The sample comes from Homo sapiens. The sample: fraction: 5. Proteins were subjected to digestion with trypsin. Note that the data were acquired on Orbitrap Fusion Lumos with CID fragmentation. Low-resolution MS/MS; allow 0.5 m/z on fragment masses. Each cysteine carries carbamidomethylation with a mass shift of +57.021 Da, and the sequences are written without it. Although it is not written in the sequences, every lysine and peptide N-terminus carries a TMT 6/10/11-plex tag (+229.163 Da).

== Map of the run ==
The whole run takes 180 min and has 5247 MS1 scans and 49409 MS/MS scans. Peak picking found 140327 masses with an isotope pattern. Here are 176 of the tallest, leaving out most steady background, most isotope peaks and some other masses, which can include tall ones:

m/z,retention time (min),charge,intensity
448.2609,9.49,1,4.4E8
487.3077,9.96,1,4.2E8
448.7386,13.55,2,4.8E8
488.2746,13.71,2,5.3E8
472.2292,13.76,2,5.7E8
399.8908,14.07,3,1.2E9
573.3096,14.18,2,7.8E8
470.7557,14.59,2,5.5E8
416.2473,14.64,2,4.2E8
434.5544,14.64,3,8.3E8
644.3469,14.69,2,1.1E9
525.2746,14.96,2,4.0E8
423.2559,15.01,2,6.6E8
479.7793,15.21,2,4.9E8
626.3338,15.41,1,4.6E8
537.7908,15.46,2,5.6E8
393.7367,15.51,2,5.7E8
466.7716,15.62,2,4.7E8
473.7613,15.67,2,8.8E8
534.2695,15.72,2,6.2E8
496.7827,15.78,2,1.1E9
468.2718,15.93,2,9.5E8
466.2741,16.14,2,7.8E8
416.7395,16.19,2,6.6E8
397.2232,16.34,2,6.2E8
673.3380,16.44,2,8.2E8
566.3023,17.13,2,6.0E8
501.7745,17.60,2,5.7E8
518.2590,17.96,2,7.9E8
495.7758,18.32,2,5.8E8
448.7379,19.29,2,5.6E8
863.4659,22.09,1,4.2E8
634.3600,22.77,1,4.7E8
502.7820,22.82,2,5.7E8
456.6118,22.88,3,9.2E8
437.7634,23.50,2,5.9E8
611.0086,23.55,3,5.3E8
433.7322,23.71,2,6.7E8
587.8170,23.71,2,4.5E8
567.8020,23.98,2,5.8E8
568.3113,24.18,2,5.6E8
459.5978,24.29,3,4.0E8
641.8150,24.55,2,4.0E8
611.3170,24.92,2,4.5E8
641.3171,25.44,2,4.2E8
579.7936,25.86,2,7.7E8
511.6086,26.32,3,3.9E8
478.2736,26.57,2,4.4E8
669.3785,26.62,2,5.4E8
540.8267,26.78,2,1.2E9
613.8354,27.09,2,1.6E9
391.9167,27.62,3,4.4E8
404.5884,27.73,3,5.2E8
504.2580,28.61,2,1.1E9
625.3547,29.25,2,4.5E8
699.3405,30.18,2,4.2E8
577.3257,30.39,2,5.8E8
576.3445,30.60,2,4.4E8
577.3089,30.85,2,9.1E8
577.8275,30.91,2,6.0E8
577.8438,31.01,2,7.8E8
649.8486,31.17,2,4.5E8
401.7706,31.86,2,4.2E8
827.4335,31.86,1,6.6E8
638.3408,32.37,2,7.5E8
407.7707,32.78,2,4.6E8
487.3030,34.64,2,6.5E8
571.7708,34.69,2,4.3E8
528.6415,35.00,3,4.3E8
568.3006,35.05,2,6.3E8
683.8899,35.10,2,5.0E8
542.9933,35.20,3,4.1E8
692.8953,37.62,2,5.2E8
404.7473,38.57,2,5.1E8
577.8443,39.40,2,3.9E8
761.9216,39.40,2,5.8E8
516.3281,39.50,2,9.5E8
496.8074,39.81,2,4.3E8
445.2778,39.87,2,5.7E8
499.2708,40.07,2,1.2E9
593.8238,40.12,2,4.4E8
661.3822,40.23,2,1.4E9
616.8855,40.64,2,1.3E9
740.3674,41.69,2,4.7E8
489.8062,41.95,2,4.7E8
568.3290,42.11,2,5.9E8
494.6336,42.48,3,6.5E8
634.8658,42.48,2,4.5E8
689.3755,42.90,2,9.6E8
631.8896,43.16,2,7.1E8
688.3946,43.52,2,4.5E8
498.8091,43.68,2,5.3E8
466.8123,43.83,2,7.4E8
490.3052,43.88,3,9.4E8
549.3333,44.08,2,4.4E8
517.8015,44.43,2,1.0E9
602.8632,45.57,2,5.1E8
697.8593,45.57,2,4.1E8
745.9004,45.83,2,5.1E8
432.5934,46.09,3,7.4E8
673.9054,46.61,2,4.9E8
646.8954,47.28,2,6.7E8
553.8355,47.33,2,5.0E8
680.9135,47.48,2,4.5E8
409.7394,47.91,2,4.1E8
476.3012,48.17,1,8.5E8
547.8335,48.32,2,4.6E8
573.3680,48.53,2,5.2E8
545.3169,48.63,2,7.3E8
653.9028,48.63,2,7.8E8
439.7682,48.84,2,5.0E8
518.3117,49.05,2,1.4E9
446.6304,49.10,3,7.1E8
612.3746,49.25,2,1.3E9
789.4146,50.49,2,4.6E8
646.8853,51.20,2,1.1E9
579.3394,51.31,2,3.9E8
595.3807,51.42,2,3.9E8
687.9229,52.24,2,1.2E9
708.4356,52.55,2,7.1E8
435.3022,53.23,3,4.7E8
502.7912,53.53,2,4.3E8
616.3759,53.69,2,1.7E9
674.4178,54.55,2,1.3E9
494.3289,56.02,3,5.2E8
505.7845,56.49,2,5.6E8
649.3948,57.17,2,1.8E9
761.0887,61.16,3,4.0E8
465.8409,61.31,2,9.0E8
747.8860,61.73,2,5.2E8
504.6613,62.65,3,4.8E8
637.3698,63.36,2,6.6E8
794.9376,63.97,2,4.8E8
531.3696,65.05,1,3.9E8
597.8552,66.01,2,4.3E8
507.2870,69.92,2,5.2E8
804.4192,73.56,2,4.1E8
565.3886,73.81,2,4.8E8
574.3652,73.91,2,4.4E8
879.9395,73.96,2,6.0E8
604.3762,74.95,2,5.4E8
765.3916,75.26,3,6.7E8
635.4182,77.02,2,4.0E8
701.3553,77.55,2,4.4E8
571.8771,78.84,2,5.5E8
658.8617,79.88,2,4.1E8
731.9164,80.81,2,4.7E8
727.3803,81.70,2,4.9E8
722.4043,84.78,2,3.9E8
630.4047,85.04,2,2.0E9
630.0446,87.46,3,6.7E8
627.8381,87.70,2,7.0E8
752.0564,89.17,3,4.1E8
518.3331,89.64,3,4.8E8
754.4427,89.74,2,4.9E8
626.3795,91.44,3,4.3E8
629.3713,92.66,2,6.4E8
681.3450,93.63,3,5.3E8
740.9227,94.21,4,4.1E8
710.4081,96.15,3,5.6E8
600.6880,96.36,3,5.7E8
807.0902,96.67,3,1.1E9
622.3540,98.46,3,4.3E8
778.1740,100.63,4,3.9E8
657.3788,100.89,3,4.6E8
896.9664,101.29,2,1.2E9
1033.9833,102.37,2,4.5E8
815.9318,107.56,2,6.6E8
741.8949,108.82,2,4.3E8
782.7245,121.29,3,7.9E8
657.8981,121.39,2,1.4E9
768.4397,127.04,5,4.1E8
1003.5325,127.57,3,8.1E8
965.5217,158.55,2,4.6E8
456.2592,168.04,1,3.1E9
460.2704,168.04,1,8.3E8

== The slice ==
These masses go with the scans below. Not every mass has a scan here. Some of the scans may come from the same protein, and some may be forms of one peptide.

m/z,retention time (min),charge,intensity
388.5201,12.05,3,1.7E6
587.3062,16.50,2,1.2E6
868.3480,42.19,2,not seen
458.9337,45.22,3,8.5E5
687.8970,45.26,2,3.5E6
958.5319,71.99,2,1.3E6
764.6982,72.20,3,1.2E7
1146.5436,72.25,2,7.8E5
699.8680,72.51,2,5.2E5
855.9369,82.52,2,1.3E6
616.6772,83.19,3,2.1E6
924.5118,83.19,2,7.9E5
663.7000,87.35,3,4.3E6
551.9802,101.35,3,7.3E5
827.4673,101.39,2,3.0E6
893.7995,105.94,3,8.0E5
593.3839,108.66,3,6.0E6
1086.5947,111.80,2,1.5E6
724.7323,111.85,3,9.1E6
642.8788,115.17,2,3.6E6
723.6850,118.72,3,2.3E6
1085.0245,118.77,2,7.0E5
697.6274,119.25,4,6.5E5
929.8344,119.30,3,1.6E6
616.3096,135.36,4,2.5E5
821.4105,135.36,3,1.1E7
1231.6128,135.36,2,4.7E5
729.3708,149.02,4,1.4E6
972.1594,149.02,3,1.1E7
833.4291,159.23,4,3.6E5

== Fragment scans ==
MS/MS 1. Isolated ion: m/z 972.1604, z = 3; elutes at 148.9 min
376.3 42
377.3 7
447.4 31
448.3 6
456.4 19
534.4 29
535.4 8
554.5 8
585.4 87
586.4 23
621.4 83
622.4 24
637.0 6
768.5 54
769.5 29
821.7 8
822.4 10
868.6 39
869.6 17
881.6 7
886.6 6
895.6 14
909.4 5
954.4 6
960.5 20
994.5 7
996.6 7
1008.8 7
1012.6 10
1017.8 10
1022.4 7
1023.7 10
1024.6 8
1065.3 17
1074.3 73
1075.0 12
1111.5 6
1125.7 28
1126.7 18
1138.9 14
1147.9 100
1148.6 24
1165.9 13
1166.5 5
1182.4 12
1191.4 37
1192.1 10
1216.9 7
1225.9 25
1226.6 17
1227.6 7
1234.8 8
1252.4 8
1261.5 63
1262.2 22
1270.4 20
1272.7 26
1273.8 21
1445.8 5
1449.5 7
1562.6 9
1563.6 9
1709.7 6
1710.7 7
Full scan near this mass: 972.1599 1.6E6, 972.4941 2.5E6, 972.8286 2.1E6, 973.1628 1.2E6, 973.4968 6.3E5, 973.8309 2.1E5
Best match: LLEPSVGSLFGDDEDDDLFSSAK
Est. probability: 99%
From: WASH complex subunit 2A (WASHC2A, Q641Q2) (or a close relative)
Fragment ions: y1 = 376.3; y1 M+1 = 377.3; y2 = 447.4; y2 M+1 = 448.3; b2 = 456.4; y3 = 534.4; y3 M+1 = 535.4; b3 = 585.4; b3 M+1 = 586.4; y4 = 621.4; y4 M+1 = 622.4; b10²⁺ = 637.0; y5 = 768.5; b6 = 868.6; b6 M+1 = 869.6; y6 = 881.6; y14-H2O²⁺ = 886.6; y14²⁺ = 895.6; b8-H2O = 994.5; y7 = 996.6; b8 = 1012.6; b17²⁺ = 1017.8; b18-H2O²⁺ or y18-NH3²⁺ = 1065.3; b18²⁺ = 1074.3; y8 = 1111.5; b9 = 1125.7; b9 M+1 = 1126.7; b19²⁺ = 1147.9; y20²⁺ = 1165.9; b20-H2O²⁺ = 1182.4; b20²⁺ = 1191.4; b21-H2O²⁺ = 1225.9; y9 = 1226.6; y9 M+1 = 1227.6; b21²⁺ = 1234.8; b22-H2O²⁺ = 1261.5; b22²⁺ = 1270.4; b10 = 1272.7; b10 M+1 = 1273.8

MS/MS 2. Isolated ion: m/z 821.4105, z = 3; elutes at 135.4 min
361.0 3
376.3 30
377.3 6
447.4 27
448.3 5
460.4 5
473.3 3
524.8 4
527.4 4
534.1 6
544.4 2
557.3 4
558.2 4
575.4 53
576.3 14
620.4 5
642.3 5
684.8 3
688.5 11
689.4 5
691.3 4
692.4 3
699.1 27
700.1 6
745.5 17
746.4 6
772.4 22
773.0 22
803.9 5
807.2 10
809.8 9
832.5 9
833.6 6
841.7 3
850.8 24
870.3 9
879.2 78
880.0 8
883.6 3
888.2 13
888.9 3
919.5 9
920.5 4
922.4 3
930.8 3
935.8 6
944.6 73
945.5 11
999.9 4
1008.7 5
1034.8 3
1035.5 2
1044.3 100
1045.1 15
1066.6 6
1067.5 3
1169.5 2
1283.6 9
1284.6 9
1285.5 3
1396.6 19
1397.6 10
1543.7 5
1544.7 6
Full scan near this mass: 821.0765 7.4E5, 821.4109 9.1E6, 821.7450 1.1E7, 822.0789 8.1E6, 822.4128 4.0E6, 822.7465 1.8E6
Best match: SIFDDDMDDIFSSGIQAK
Est. probability: 99%
From: WASH complex subunit 2A (WASHC2A, Q641Q2)
Fragment ions: y1 = 376.3; y1 M+1 = 377.3; y2 = 447.4; y2 M+1 = 448.3; y7²⁺ = 460.4; y3-H2O = 557.3; y3 = 575.4; y3 M+1 = 576.3; b9²⁺ = 642.3; y4 = 688.5; y4 M+1 = 689.4; b10²⁺ = 699.1; y5 = 745.5; y5 M+1 = 746.4; b11²⁺ = 772.4; y6 = 832.5; y6 M+1 = 833.6; b14-H2O²⁺ = 879.2; b14²⁺ = 888.2; y7 = 919.5; y7 M+1 = 920.5; b6 = 922.4; b15²⁺ = 944.6; b17²⁺ = 1044.3; y8 = 1066.6; y8 M+1 = 1067.5; b9 = 1283.6; b9 M+1 = 1284.6; b10 = 1396.6; b10 M+1 = 1397.6; b11 = 1543.7

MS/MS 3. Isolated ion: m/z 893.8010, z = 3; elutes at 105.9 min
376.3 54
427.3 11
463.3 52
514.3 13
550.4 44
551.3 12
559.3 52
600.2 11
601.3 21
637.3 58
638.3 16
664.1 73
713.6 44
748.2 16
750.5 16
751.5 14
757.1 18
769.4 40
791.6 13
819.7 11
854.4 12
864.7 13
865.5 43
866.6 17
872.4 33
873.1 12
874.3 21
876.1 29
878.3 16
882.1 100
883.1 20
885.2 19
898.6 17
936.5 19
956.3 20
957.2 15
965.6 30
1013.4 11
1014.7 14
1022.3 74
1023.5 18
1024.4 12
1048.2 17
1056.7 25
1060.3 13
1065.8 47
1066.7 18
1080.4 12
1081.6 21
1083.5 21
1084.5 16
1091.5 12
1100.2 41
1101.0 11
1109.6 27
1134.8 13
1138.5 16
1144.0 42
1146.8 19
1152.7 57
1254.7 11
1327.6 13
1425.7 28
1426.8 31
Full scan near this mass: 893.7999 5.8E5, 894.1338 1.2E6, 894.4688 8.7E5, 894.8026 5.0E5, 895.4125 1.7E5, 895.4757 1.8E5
Best match: TDLPIQWNEVSSGSADLSSSK
Est. probability: 99%
From: Transcriptional activator GLI3 (GLI3, P10071)
Fragment ions: y1 = 376.3; y2 = 463.3; y3 = 550.4; y3 M+1 = 551.3; b3 = 559.3; y4 = 637.3; y4 M+1 = 638.3; b10²⁺ = 713.6; y5 = 750.5; b11²⁺ = 757.1; b5 = 769.4; b12-H2O²⁺ = 791.6; y6 = 865.5; y6 M+1 = 866.6; b14²⁺ = 872.4; y7 = 936.5; b16²⁺ = 965.6; b17²⁺ = 1022.3; b18-H2O²⁺ = 1056.7; b18²⁺ = 1065.8; y9 = 1080.4; b7 = 1083.5; b7 M+1 = 1084.5; b19-H2O²⁺ = 1100.2; b20²⁺ = 1152.7; y11 = 1254.7; b10 = 1425.7; b10 M+1 = 1426.8

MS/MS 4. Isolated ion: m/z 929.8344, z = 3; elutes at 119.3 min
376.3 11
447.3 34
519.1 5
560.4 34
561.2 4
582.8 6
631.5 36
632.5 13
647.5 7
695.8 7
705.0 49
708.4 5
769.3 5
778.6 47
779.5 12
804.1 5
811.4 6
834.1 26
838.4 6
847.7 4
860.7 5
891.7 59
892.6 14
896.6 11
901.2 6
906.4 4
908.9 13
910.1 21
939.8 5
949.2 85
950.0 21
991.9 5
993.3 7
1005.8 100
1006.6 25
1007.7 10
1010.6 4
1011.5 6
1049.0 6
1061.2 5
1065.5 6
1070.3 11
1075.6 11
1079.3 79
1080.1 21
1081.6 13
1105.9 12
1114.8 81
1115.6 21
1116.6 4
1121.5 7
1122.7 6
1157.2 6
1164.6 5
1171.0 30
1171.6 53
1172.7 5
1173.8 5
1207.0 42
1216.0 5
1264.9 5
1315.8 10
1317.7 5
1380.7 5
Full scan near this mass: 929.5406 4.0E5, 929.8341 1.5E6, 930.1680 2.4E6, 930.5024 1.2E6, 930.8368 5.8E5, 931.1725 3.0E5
Best match: KTSLFEEDEEDDLFAIAK
Est. probability: 99%
From: WASH complex subunit 2A (WASHC2A, Q641Q2)
Fragment ions: y1 = 376.3; y2 = 447.3; y3 = 560.4; y4 = 631.5; y4 M+1 = 632.5; b7²⁺ = 647.5; b8²⁺ = 705.0; y5 = 778.6; y5 M+1 = 779.5; b10²⁺ = 834.1; a4 = 860.7; y6 or b11²⁺ = 891.7; b12²⁺ = 949.2; b13²⁺ = 1005.8; y7 = 1006.6; y7 M+1 = 1007.7; b14-H2O²⁺ = 1070.3; b14²⁺ = 1079.3; b15-H2O²⁺ or b15-NH3²⁺ = 1105.9; b15²⁺ = 1114.8; y8 = 1121.5; b6 = 1164.6; b16²⁺ = 1171.0; b17²⁺ = 1207.0

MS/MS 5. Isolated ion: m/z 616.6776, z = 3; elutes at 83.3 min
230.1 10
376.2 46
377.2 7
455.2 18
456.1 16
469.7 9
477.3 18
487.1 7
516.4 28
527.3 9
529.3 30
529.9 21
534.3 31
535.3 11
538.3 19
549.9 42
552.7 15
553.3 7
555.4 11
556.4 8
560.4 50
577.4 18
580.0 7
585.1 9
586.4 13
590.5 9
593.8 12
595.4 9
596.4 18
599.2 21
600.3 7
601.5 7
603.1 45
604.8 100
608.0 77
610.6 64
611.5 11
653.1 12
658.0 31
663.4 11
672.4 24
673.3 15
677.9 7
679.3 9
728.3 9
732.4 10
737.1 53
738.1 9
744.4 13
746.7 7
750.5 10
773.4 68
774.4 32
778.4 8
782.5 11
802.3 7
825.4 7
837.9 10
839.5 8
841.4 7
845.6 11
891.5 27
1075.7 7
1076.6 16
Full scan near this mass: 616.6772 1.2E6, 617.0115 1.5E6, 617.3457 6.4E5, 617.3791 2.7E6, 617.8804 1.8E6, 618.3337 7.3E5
Best match: TPMITPDLESGTK
Est. probability: 99%
From: Plexin-A1 (PLXNA1, Q9UIW2)
Fragment ions: y1 = 376.2; y1 M+1 = 377.2; y2 = 477.3; y3-H2O = 516.4; y3 = 534.3; y3 M+1 = 535.3; y8²⁺ = 538.3; b8²⁺ = 549.9; y9-H2O²⁺ = 580.0; precursor-H2O³⁺ = 610.6; b10²⁺ = 658.0; b4 = 672.4; y5-H2O = 732.4; b12²⁺ = 737.1; y5 or y12-H2O²⁺ = 750.5; b5 = 773.4; b5 M+1 = 774.4; y8 = 1075.7

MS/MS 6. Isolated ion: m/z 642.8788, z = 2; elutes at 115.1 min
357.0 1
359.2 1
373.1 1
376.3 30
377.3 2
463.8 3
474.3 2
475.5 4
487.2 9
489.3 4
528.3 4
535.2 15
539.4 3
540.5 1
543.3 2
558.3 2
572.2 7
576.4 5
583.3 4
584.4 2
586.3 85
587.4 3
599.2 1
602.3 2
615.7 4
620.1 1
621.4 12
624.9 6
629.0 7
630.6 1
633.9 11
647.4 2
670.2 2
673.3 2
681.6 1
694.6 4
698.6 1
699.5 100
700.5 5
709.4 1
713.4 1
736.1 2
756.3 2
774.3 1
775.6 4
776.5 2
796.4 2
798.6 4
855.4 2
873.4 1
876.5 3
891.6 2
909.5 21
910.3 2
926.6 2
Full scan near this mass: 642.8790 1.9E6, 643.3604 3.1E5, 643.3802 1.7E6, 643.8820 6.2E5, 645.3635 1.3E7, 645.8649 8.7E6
Best match: MNHSPLK
Est. probability: 90%
From: Plakophilin-1 (PKP1, Q13835)
Fragment ions: y1 = 376.3; y1 M+1 = 377.3; y2 = 489.3; y3 = 586.3; y3 M+1 = 587.4; precursor-H2O²⁺ = 633.9; b4 = 699.5; b4 M+1 = 700.5; b6 = 909.5; b6 M+1 = 910.3

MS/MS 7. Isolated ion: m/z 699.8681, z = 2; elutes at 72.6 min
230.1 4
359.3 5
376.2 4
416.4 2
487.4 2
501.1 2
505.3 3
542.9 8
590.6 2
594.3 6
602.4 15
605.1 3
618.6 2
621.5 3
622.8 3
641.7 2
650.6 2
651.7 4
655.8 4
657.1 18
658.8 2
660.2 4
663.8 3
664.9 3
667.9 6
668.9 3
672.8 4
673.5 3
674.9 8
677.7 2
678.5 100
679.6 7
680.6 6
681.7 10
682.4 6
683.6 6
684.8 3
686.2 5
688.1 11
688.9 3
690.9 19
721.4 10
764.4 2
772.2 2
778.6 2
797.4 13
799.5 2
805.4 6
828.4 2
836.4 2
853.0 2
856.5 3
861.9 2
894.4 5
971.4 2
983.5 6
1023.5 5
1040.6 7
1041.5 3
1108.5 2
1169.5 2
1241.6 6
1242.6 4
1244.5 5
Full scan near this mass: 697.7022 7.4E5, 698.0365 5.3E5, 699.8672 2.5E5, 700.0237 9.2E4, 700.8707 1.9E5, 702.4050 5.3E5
Best match: WFDSEEK
Est. probability: 95%
From: Telomerase protein component 1 (TEP1, Q99973)
Fragment ions: y1-NH3 = 359.3; y1 = 376.2; b1 = 416.4; y2-H2O = 487.4; y2 = 505.3; b3 = 678.5; b3 M+1 = 679.6; precursor-H2O²⁺ = 690.9; y4 = 721.4; y5 = 836.4; b5 = 894.4; y6 = 983.5; b6 = 1023.5

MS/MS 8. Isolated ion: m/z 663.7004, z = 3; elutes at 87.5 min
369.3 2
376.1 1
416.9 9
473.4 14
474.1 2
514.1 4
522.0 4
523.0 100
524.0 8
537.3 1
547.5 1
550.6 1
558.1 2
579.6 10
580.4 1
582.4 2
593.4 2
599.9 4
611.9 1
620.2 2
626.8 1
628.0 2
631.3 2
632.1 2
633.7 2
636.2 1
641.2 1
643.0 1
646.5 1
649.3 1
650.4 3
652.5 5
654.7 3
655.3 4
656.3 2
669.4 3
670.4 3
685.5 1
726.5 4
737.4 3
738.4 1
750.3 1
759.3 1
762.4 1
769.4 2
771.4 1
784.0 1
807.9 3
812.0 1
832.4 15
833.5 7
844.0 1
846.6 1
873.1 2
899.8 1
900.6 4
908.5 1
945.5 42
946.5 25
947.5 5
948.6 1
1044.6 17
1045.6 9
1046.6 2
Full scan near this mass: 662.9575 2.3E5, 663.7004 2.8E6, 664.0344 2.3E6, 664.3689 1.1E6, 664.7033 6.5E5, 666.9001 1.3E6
Best match: QDPVYIPPISCNK
Est. probability: 99%
From: Plakophilin-1 (PKP1, Q13835)
Fragment ions: b5²⁺ or y5-H2O²⁺ = 416.9; b6²⁺ or b2 = 473.4; b7²⁺ = 522.0; y7²⁺ = 523.0; y8²⁺ = 579.6; y3 = 650.4; b4 = 669.4; y4 = 737.4; y4 M+1 = 738.4; b5 = 832.4; b6 = 945.5; b6 M+1 = 946.5; y7 = 1044.6; y7 M+1 = 1045.6

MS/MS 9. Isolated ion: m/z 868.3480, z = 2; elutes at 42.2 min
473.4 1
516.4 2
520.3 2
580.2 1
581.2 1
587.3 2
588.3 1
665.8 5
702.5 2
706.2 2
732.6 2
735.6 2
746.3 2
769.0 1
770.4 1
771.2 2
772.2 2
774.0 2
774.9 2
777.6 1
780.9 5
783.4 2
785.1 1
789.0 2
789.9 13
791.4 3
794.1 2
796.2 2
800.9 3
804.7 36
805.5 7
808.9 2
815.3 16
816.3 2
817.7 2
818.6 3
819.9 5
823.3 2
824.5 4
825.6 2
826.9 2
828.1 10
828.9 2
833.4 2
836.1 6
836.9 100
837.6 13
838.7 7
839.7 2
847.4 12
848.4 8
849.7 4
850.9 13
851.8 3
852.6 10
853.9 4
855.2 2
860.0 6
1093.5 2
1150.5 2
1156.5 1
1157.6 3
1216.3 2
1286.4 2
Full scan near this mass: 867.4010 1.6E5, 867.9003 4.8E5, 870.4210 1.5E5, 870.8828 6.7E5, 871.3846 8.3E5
Best match: none found

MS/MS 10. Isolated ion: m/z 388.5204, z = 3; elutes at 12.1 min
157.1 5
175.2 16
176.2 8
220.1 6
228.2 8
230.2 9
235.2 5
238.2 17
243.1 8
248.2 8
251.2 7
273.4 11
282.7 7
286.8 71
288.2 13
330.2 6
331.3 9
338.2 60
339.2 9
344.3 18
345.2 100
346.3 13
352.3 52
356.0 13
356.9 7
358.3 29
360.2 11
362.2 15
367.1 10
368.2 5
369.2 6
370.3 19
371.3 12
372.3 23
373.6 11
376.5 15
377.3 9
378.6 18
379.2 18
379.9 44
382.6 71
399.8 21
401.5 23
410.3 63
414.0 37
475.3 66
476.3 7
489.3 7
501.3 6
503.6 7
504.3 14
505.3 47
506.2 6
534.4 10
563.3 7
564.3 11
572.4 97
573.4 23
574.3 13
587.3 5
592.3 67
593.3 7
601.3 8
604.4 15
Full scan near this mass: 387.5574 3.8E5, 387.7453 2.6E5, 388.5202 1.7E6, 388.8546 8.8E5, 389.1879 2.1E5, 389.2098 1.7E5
Best match: DCSPHYR
Est. probability: 99%
From: Plexin-A1 (PLXNA1, Q9UIW2)
Fragment ions: y1 = 175.2; y3²⁺ = 238.2; y4²⁺ = 286.8; y5²⁺ = 330.2; y2 = 338.2; b1 or b4²⁺ = 345.2; precursor-H2O³⁺ = 382.6; y6²⁺ = 410.3; b5²⁺ = 414.0; y3 = 475.3; y3 M+1 = 476.3; b2 = 505.3; b2 M+1 = 506.2; a3 = 564.3; y4 = 572.4; y4 M+1 = 573.4; b3 = 592.3; b3 M+1 = 593.3

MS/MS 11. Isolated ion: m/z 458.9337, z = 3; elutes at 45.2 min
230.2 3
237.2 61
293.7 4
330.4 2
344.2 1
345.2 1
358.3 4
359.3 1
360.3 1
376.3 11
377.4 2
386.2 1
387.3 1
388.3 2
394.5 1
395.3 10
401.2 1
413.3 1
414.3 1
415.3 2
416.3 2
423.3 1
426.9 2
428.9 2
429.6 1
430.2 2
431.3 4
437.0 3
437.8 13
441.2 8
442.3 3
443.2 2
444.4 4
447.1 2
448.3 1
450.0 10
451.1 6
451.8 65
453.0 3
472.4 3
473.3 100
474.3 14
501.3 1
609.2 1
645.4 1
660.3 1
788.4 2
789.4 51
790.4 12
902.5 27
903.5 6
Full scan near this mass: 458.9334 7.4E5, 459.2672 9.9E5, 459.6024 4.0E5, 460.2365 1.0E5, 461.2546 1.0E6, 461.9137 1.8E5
Best match: AETEEIPK
Est. probability: 99%
From: Rho-associated protein kinase 1 (ROCK1, Q13464)
Fragment ions: y2²⁺ = 237.2; y3²⁺ = 293.7; y1 = 376.3; y1 M+1 = 377.4; b5²⁺ = 395.3; b6²⁺ = 451.8; y2 = 473.3; y2 M+1 = 474.3; b5 = 789.4; b5 M+1 = 790.4; b6 = 902.5; b6 M+1 = 903.5

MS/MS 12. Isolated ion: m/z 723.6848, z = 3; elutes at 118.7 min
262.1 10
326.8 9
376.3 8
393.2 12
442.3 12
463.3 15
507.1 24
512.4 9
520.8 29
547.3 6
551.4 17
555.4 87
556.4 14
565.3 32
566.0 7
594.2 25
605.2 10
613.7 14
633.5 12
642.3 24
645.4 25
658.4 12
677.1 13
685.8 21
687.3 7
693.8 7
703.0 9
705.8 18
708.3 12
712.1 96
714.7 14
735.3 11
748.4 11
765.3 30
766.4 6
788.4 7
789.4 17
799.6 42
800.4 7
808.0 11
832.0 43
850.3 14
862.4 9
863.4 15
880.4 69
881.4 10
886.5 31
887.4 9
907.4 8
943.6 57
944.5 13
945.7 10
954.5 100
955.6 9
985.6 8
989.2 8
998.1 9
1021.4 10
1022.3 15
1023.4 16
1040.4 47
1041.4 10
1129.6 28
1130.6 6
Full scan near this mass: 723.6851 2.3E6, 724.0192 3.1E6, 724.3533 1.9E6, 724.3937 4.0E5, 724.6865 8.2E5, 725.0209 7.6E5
Best match: VIIPFSGWCDGNSNMSR
Est. probability: 99%
From: Plakophilin-1 (PKP1, Q13835)
Fragment ions: y2 = 262.1; y3 = 393.2; b2 = 442.3; y4 = 507.1; y9²⁺ = 520.8; b3 = 555.4; b3 M+1 = 556.4; b8²⁺ = 565.3; y5 = 594.2; y10²⁺ = 613.7; y11²⁺ = 642.3; b9²⁺ = 645.4; y12²⁺ = 685.8; b10-H2O²⁺ = 693.8; b10²⁺ = 703.0; y6 = 708.3; y7-NH3 = 748.4; y7 = 765.3; y7 M+1 = 766.4; b12²⁺ = 788.4; b5 = 799.6; b5 M+1 = 800.4; y14²⁺ = 808.0; b13²⁺ = 832.0; y8-NH3 = 863.4; y8 = 880.4; y8 M+1 = 881.4; b6 = 886.5; b6 M+1 = 887.4; b7 = 943.6; b7 M+1 = 944.5; b15²⁺ = 954.5; b16²⁺ = 998.1; y9 = 1040.4; y9 M+1 = 1041.4; b8 = 1129.6; b8 M+1 = 1130.6

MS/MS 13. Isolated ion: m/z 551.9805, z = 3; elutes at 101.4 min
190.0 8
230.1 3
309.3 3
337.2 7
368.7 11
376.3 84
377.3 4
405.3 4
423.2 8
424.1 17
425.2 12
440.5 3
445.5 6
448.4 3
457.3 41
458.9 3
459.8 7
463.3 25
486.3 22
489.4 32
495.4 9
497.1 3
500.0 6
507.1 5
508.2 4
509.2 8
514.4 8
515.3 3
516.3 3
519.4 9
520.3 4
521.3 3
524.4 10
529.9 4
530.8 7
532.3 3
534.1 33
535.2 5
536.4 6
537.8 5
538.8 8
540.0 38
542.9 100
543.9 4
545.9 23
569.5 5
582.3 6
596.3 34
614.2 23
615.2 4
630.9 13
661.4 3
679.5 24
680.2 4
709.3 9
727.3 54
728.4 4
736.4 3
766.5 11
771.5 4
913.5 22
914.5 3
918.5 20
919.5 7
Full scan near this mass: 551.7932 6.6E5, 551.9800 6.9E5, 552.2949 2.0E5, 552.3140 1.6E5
Best match: LLLSDM[Oxidation]WSSK
Est. probability: 98%
From: Plakophilin-1 (PKP1, Q13835)
Fragment ions: y4²⁺ = 368.7; y1 = 376.3; b6²⁺ = 459.8; y2 = 463.3; y3-H2O = 532.3; precursor-H2O³⁺ = 545.9; b3 = 569.5; b8²⁺ = 596.3; b9-H2O²⁺ = 630.9; y4 = 736.4; b5 = 771.5; b6 = 918.5; b6 M+1 = 919.5

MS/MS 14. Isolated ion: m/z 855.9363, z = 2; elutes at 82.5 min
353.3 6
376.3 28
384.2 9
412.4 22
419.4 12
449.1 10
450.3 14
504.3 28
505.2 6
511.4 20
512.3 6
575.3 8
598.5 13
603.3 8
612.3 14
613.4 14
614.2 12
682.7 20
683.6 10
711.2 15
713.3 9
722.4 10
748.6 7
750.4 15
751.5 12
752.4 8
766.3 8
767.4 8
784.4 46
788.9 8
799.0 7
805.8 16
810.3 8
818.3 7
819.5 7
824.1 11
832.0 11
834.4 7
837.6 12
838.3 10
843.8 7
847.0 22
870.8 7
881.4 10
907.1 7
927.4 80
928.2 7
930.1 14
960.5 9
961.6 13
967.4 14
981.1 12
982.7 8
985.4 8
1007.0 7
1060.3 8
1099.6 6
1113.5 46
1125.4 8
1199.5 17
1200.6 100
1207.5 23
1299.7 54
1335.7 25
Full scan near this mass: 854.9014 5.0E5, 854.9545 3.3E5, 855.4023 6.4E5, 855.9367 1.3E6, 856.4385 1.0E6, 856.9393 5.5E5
Best match: unidentified

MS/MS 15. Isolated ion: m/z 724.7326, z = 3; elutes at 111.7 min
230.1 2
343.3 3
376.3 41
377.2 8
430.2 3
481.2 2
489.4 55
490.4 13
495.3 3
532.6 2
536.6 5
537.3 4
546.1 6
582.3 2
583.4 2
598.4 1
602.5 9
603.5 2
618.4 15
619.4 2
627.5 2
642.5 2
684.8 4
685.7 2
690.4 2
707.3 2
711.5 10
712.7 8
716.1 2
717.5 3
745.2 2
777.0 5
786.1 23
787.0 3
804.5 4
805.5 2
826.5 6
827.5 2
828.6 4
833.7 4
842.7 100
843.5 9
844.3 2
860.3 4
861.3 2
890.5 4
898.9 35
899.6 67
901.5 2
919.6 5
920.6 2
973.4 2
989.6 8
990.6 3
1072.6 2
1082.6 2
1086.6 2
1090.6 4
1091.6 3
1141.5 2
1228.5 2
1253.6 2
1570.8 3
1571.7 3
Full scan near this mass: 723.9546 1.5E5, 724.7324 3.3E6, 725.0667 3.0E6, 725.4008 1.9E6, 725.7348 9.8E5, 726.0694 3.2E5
Best match: ISPAIDYTYDSDILK
Est. probability: 99%
From: eIF-2-alpha kinase GCN2 (EIF2AK4, Q9P2K8)
Fragment ions: b1 = 343.3; y1 = 376.3; y1 M+1 = 377.2; b2 = 430.2; y2 = 489.4; y2 M+1 = 490.4; b7²⁺ = 495.3; b8²⁺ = 546.1; b4 = 598.4; y3 = 602.5; y3 M+1 = 603.5; b9-H2O²⁺ = 618.4; b9²⁺ = 627.5; b10²⁺ = 684.8; b5 = 711.5; y4 = 717.5; b12-H2O²⁺ = 777.0; b12²⁺ = 786.1; y5 = 804.5; y5 M+1 = 805.5; b6 = 826.5; b6 M+1 = 827.5; b13²⁺ = 842.7; b14²⁺ = 898.9; y6-H2O = 901.5; y6 = 919.6; y6 M+1 = 920.6; b7 = 989.6; b7 M+1 = 990.6; y7 = 1082.6; b8 = 1090.6; b8 M+1 = 1091.6; b9 = 1253.6; b12 = 1570.8; b12 M+1 = 1571.7

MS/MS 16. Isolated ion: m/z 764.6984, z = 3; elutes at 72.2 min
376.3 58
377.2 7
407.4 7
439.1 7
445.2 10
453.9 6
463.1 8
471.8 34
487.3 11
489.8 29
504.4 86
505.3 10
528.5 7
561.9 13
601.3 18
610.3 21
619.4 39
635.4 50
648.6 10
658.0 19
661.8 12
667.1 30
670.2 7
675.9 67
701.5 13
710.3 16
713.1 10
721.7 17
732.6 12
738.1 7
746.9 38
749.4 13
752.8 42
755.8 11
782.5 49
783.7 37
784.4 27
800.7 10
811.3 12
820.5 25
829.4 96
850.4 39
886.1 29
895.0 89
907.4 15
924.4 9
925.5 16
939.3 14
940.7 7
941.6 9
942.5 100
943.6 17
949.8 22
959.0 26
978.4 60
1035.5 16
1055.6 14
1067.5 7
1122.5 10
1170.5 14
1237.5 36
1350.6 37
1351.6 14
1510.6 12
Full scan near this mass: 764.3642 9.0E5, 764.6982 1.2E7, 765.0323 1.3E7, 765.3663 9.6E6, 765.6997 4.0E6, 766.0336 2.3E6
Best match: GSCNTTGAGSDICFMQK
Est. probability: 99%
From: Plakophilin-1 (PKP1, Q13835)
Fragment ions: y1 = 376.3; y1 M+1 = 377.2; y5²⁺ = 471.8; y2-NH3 = 487.3; b8²⁺ = 489.8; y2 = 504.4; y2 M+1 = 505.3; y6²⁺ = 528.5; b10²⁺ = 561.9; b11-H2O²⁺ = 610.3; b11²⁺ = 619.4; y3 = 635.4; y9²⁺ = 658.0; b12-H2O²⁺ = 667.1; b12²⁺ = 675.9; y11-H2O²⁺ = 713.1; y11²⁺ = 721.7; b13-H2O²⁺ = 746.9; b5 = 749.4; b13²⁺ = 755.8; y4 = 782.5; b14-H2O²⁺ = 820.5; b14²⁺ = 829.4; b6 = 850.4; b15-H2O²⁺ = 886.1; b15²⁺ = 895.0; b7 = 907.4; y5-H2O = 924.4; y5-NH3 = 925.5; y5 = 942.5; y5 M+1 = 943.6; b16-H2O²⁺ = 949.8; b16²⁺ = 959.0; b8 = 978.4; b9 = 1035.5; y6 = 1055.6; b10 = 1122.5; y7 = 1170.5; b11 = 1237.5; b12 = 1350.6; b12 M+1 = 1351.6; b13 = 1510.6

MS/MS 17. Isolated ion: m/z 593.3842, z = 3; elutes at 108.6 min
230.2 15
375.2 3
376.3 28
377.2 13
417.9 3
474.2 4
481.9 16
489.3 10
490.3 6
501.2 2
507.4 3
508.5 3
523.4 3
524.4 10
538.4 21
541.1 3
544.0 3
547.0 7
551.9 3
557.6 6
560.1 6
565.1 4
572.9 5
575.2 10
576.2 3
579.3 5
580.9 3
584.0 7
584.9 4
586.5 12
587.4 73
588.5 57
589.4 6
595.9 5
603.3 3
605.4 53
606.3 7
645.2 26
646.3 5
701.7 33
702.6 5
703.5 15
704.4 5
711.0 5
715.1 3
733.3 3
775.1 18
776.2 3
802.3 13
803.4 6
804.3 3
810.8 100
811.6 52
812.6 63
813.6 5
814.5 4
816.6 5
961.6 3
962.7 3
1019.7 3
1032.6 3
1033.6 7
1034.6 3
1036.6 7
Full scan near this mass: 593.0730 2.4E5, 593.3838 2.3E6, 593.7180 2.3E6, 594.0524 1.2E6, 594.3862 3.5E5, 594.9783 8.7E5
Best match: FLDKIDVIK
Est. probability: 99%
From: Guanine nucleotide-binding protein G(s) subunit alpha isoforms short (GNAS, P63092)
Fragment ions: y1 = 376.3; b4²⁺ = 481.9; y2 = 489.3; b5²⁺ = 538.4; y3 = 588.5; y3 M+1 = 589.4; b6²⁺ = 595.9; b3 = 605.4; b3 M+1 = 606.3; y7²⁺ or b7²⁺ = 645.2; y8²⁺ = 701.7; y4 = 703.5; y4 M+1 = 704.4; y5 = 816.6

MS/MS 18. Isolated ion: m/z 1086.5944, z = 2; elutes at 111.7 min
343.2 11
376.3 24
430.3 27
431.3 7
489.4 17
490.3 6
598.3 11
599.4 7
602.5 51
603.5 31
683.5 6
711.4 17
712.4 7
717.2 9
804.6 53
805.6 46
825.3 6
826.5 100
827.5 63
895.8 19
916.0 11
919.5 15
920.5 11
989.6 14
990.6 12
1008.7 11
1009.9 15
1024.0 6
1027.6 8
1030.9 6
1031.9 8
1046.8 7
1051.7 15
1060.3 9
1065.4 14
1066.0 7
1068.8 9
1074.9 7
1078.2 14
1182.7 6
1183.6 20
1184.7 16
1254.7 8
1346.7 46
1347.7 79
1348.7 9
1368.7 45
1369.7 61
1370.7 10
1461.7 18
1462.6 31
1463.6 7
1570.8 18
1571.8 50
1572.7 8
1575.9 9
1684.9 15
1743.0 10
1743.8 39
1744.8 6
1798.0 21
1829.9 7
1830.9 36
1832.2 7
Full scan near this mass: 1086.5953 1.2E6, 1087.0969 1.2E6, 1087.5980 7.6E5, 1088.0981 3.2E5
The same neutral mass as scan 15, in a different charge state and at about the same time. The peaks in common include scan 15's b6, b7, b12, y1, y2, y3, y5 and y6.
Best match: ISPAIDYTYDSDILK
Est. probability: 99%
From: eIF-2-alpha kinase GCN2 (EIF2AK4, Q9P2K8)
Fragment ions: b1 = 343.2; y1 = 376.3; b2 = 430.3; b2 M+1 = 431.3; y2 = 489.4; y2 M+1 = 490.3; b4 = 598.3; y3 = 602.5; a5 = 683.5; b5 = 711.4; b5 M+1 = 712.4; y5 = 804.6; b6 = 826.5; b6 M+1 = 827.5; y14²⁺ = 916.0; y6 = 919.5; y6 M+1 = 920.5; b7 = 989.6; y8 = 1183.6; y8 M+1 = 1184.7; y9 = 1346.7; b10 = 1368.7; y10 = 1461.7; b12 = 1570.8; y13 = 1743.0; y14 = 1829.9

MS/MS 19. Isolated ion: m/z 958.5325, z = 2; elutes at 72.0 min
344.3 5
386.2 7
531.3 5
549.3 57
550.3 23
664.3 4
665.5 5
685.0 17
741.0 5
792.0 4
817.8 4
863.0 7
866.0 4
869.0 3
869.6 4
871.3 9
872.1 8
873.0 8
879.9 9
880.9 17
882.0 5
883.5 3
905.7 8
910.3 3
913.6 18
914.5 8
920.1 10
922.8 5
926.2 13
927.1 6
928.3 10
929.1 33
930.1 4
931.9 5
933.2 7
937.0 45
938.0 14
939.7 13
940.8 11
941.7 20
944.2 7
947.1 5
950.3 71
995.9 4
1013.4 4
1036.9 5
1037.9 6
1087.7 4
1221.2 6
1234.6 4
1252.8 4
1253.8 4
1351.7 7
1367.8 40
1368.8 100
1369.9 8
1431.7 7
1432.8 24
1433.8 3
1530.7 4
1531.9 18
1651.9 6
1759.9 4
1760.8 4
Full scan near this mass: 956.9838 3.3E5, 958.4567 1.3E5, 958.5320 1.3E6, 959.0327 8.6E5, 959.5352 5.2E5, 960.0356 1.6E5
Best match: RVPTANVSVVDLTCR
Est. probability: 99%
From: Glyceraldehyde-3-phosphate dehydrogenase (GAPDH, P04406)
Fragment ions: b1 = 386.2; y4-H2O = 531.3; y4 = 549.3; y4 M+1 = 550.3; y5 = 664.3; b4-H2O = 665.5; a7 = 939.7; b10 = 1252.8; b11 = 1367.8; y13 = 1431.7; y14 = 1530.7

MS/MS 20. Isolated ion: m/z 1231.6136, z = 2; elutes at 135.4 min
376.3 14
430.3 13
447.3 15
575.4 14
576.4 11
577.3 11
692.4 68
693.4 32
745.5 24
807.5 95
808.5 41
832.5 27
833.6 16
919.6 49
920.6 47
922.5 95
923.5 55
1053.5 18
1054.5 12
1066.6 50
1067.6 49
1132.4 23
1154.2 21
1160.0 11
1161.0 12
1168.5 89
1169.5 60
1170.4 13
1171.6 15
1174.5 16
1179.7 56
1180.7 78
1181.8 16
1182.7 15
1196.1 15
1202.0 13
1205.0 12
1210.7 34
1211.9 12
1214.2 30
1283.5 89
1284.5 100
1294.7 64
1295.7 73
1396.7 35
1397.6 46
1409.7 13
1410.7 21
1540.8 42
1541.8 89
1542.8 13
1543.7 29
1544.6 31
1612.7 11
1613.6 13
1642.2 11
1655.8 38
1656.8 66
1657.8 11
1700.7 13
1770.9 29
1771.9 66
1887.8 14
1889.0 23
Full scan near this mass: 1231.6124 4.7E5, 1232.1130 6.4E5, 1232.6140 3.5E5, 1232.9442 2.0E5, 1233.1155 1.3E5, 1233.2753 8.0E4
The same neutral mass as scan 2, in a different charge state and at about the same time. Shared peaks include that scan's b11, y1, y2, y3, y5, y6, y7 and y8.
Best match: SIFDDDMDDIFSSGIQAK
Est. probability: 99%
From: WASH complex subunit 2A (WASHC2A, Q641Q2)
Fragment ions: y1 = 376.3; b2 = 430.3; y2 = 447.3; y3 = 575.4; b3 = 577.3; b4 = 692.4; b4 M+1 = 693.4; y5 = 745.5; b5 = 807.5; b5 M+1 = 808.5; y6 = 832.5; y6 M+1 = 833.6; y7 = 919.6; b6 = 922.5; b6 M+1 = 923.5; b7 = 1053.5; b7 M+1 = 1054.5; y8 = 1066.6; b8 = 1168.5; b8 M+1 = 1169.5; y9 = 1179.7; b9 = 1283.5; y10 = 1294.7; b10 = 1396.7; y11 = 1409.7; y12 = 1540.8; b11 = 1543.7; b11 M+1 = 1544.6; b12-H2O = 1612.7; y13 = 1655.8; y14 = 1770.9; b15 = 1887.8

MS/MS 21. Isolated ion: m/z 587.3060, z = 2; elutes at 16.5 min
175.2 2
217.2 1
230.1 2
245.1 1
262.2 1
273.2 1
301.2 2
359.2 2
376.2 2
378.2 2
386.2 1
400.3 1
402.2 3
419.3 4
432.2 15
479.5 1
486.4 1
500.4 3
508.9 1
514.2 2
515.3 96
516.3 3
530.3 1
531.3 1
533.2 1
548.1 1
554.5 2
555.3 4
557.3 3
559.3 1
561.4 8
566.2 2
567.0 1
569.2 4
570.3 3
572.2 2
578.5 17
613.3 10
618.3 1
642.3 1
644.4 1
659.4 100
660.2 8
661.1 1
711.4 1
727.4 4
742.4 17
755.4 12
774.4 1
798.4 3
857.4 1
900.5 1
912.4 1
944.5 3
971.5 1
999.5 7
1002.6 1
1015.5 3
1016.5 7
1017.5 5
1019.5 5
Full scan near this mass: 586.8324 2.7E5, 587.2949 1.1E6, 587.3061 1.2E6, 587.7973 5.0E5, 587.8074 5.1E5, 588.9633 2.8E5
Best match: AVDPGENSR
Est. probability: 99%
From: E3 ubiquitin-protein ligase TRIM37 (TRIM37, O94972)
Fragment ions: b3 = 515.3; b3 M+1 = 516.3; precursor-H2O²⁺ = 578.5; y6 = 659.4; b6 = 798.4; b8 = 999.5

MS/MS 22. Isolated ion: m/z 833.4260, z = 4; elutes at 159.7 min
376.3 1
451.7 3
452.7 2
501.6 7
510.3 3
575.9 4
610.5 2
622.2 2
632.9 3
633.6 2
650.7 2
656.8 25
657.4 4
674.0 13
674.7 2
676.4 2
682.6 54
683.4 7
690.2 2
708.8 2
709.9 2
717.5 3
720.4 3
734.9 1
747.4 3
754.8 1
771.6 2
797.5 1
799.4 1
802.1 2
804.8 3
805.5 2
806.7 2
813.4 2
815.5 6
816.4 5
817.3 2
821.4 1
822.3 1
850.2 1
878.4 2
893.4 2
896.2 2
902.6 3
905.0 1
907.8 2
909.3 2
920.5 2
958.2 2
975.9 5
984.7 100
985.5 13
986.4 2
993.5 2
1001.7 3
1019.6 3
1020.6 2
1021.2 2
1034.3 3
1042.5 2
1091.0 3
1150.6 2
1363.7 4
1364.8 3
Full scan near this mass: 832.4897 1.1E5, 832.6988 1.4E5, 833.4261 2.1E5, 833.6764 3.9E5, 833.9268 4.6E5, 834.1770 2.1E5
Best match: VDYILSVMNVPDFDFPPEFYEHAK
Est. probability: 99%
From: Guanine nucleotide-binding protein G(s) subunit alpha isoforms short (GNAS, P63092)
Fragment ions: y14³⁺ = 656.8; y9²⁺ = 674.0; b10²⁺ = 682.6; b4 = 720.4; y10²⁺ = 747.4; b5-H2O = 815.5; b6-H2O = 902.6; y14²⁺ = 984.7; b7 = 1019.6; b7 M+1 = 1020.6; y15²⁺ = 1034.3; y16²⁺ = 1091.0; b10 = 1363.7; b10 M+1 = 1364.8

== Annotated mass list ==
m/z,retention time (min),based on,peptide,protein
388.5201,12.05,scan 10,DCSPHYR,PLXNA1
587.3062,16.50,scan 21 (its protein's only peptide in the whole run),AVDPGENSR,TRIM37 (rests on one peptide)
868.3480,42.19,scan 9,no label,-
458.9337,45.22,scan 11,AETEEIPK,ROCK1
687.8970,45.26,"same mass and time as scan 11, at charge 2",AETEEIPK,ROCK1
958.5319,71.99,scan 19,RVPTANVSVVDLTCR,GAPDH
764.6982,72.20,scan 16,GSCNTTGAGSDICFMQK,PKP1
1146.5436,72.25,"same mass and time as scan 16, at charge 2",GSCNTTGAGSDICFMQK,PKP1
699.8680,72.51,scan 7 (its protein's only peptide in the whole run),WFDSEEK,TEP1 (rests on one peptide)
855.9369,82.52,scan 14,no label,-
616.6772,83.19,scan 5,TPMITPDLESGTK,PLXNA1
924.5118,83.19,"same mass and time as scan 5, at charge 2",TPMITPDLESGTK,PLXNA1
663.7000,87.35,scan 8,QDPVYIPPISCNK,PKP1
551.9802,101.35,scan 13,LLLSDM[Oxidation]WSSK,PKP1
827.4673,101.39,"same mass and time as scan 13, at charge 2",LLLSDM[Oxidation]WSSK,PKP1
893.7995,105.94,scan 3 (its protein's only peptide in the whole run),TDLPIQWNEVSSGSADLSSSK,GLI3 (rests on one peptide)
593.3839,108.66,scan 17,FLDKIDVIK,GNAS
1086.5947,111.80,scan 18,ISPAIDYTYDSDILK,EIF2AK4
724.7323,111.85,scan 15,ISPAIDYTYDSDILK,EIF2AK4
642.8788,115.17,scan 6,MNHSPLK,PKP1
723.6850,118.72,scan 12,VIIPFSGWCDGNSNMSR,PKP1
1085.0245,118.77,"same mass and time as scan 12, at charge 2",VIIPFSGWCDGNSNMSR,PKP1
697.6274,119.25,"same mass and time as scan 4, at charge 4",KTSLFEEDEEDDLFAIAK,WASHC2A
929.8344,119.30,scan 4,KTSLFEEDEEDDLFAIAK,WASHC2A
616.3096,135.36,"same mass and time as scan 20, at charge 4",SIFDDDMDDIFSSGIQAK,WASHC2A
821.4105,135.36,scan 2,SIFDDDMDDIFSSGIQAK,WASHC2A
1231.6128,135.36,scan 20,SIFDDDMDDIFSSGIQAK,WASHC2A
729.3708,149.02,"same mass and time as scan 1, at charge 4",LLEPSVGSLFGDDEDDDLFSSAK,WASHC2A (or a close relative)
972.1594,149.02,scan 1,LLEPSVGSLFGDDEDDDLFSSAK,WASHC2A (or a close relative)
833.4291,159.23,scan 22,VDYILSVMNVPDFDFPPEFYEHAK,GNAS

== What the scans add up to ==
- Scans 1, 2, 4 and 20: 3 peptides of WASH complex subunit 2A (WASHC2A, Q641Q2). These scans cover residues 661-678, 870-892 and 1289-1306 of its 1341 residues. 1 of the peptides could also come from a close relative.
- Scans 5 and 10: 2 peptides of Plexin-A1 (PLXNA1, Q9UIW2). These scans cover residues 943-949 and 1640-1652 of its 1896 residues.
- Scans 6, 8, 12, 13 and 16: 5 peptides of Plakophilin-1 (PKP1, Q13835). These scans cover residues 1-7, 133-149, 210-222, 379-395 and 706-715 of its 747 residues.
- Scans 17 and 22: 2 peptides of Guanine nucleotide-binding protein G(s) subunit alpha isoforms short (GNAS, P63092). These scans cover residues 128-151 and 178-186 of its 394 residues.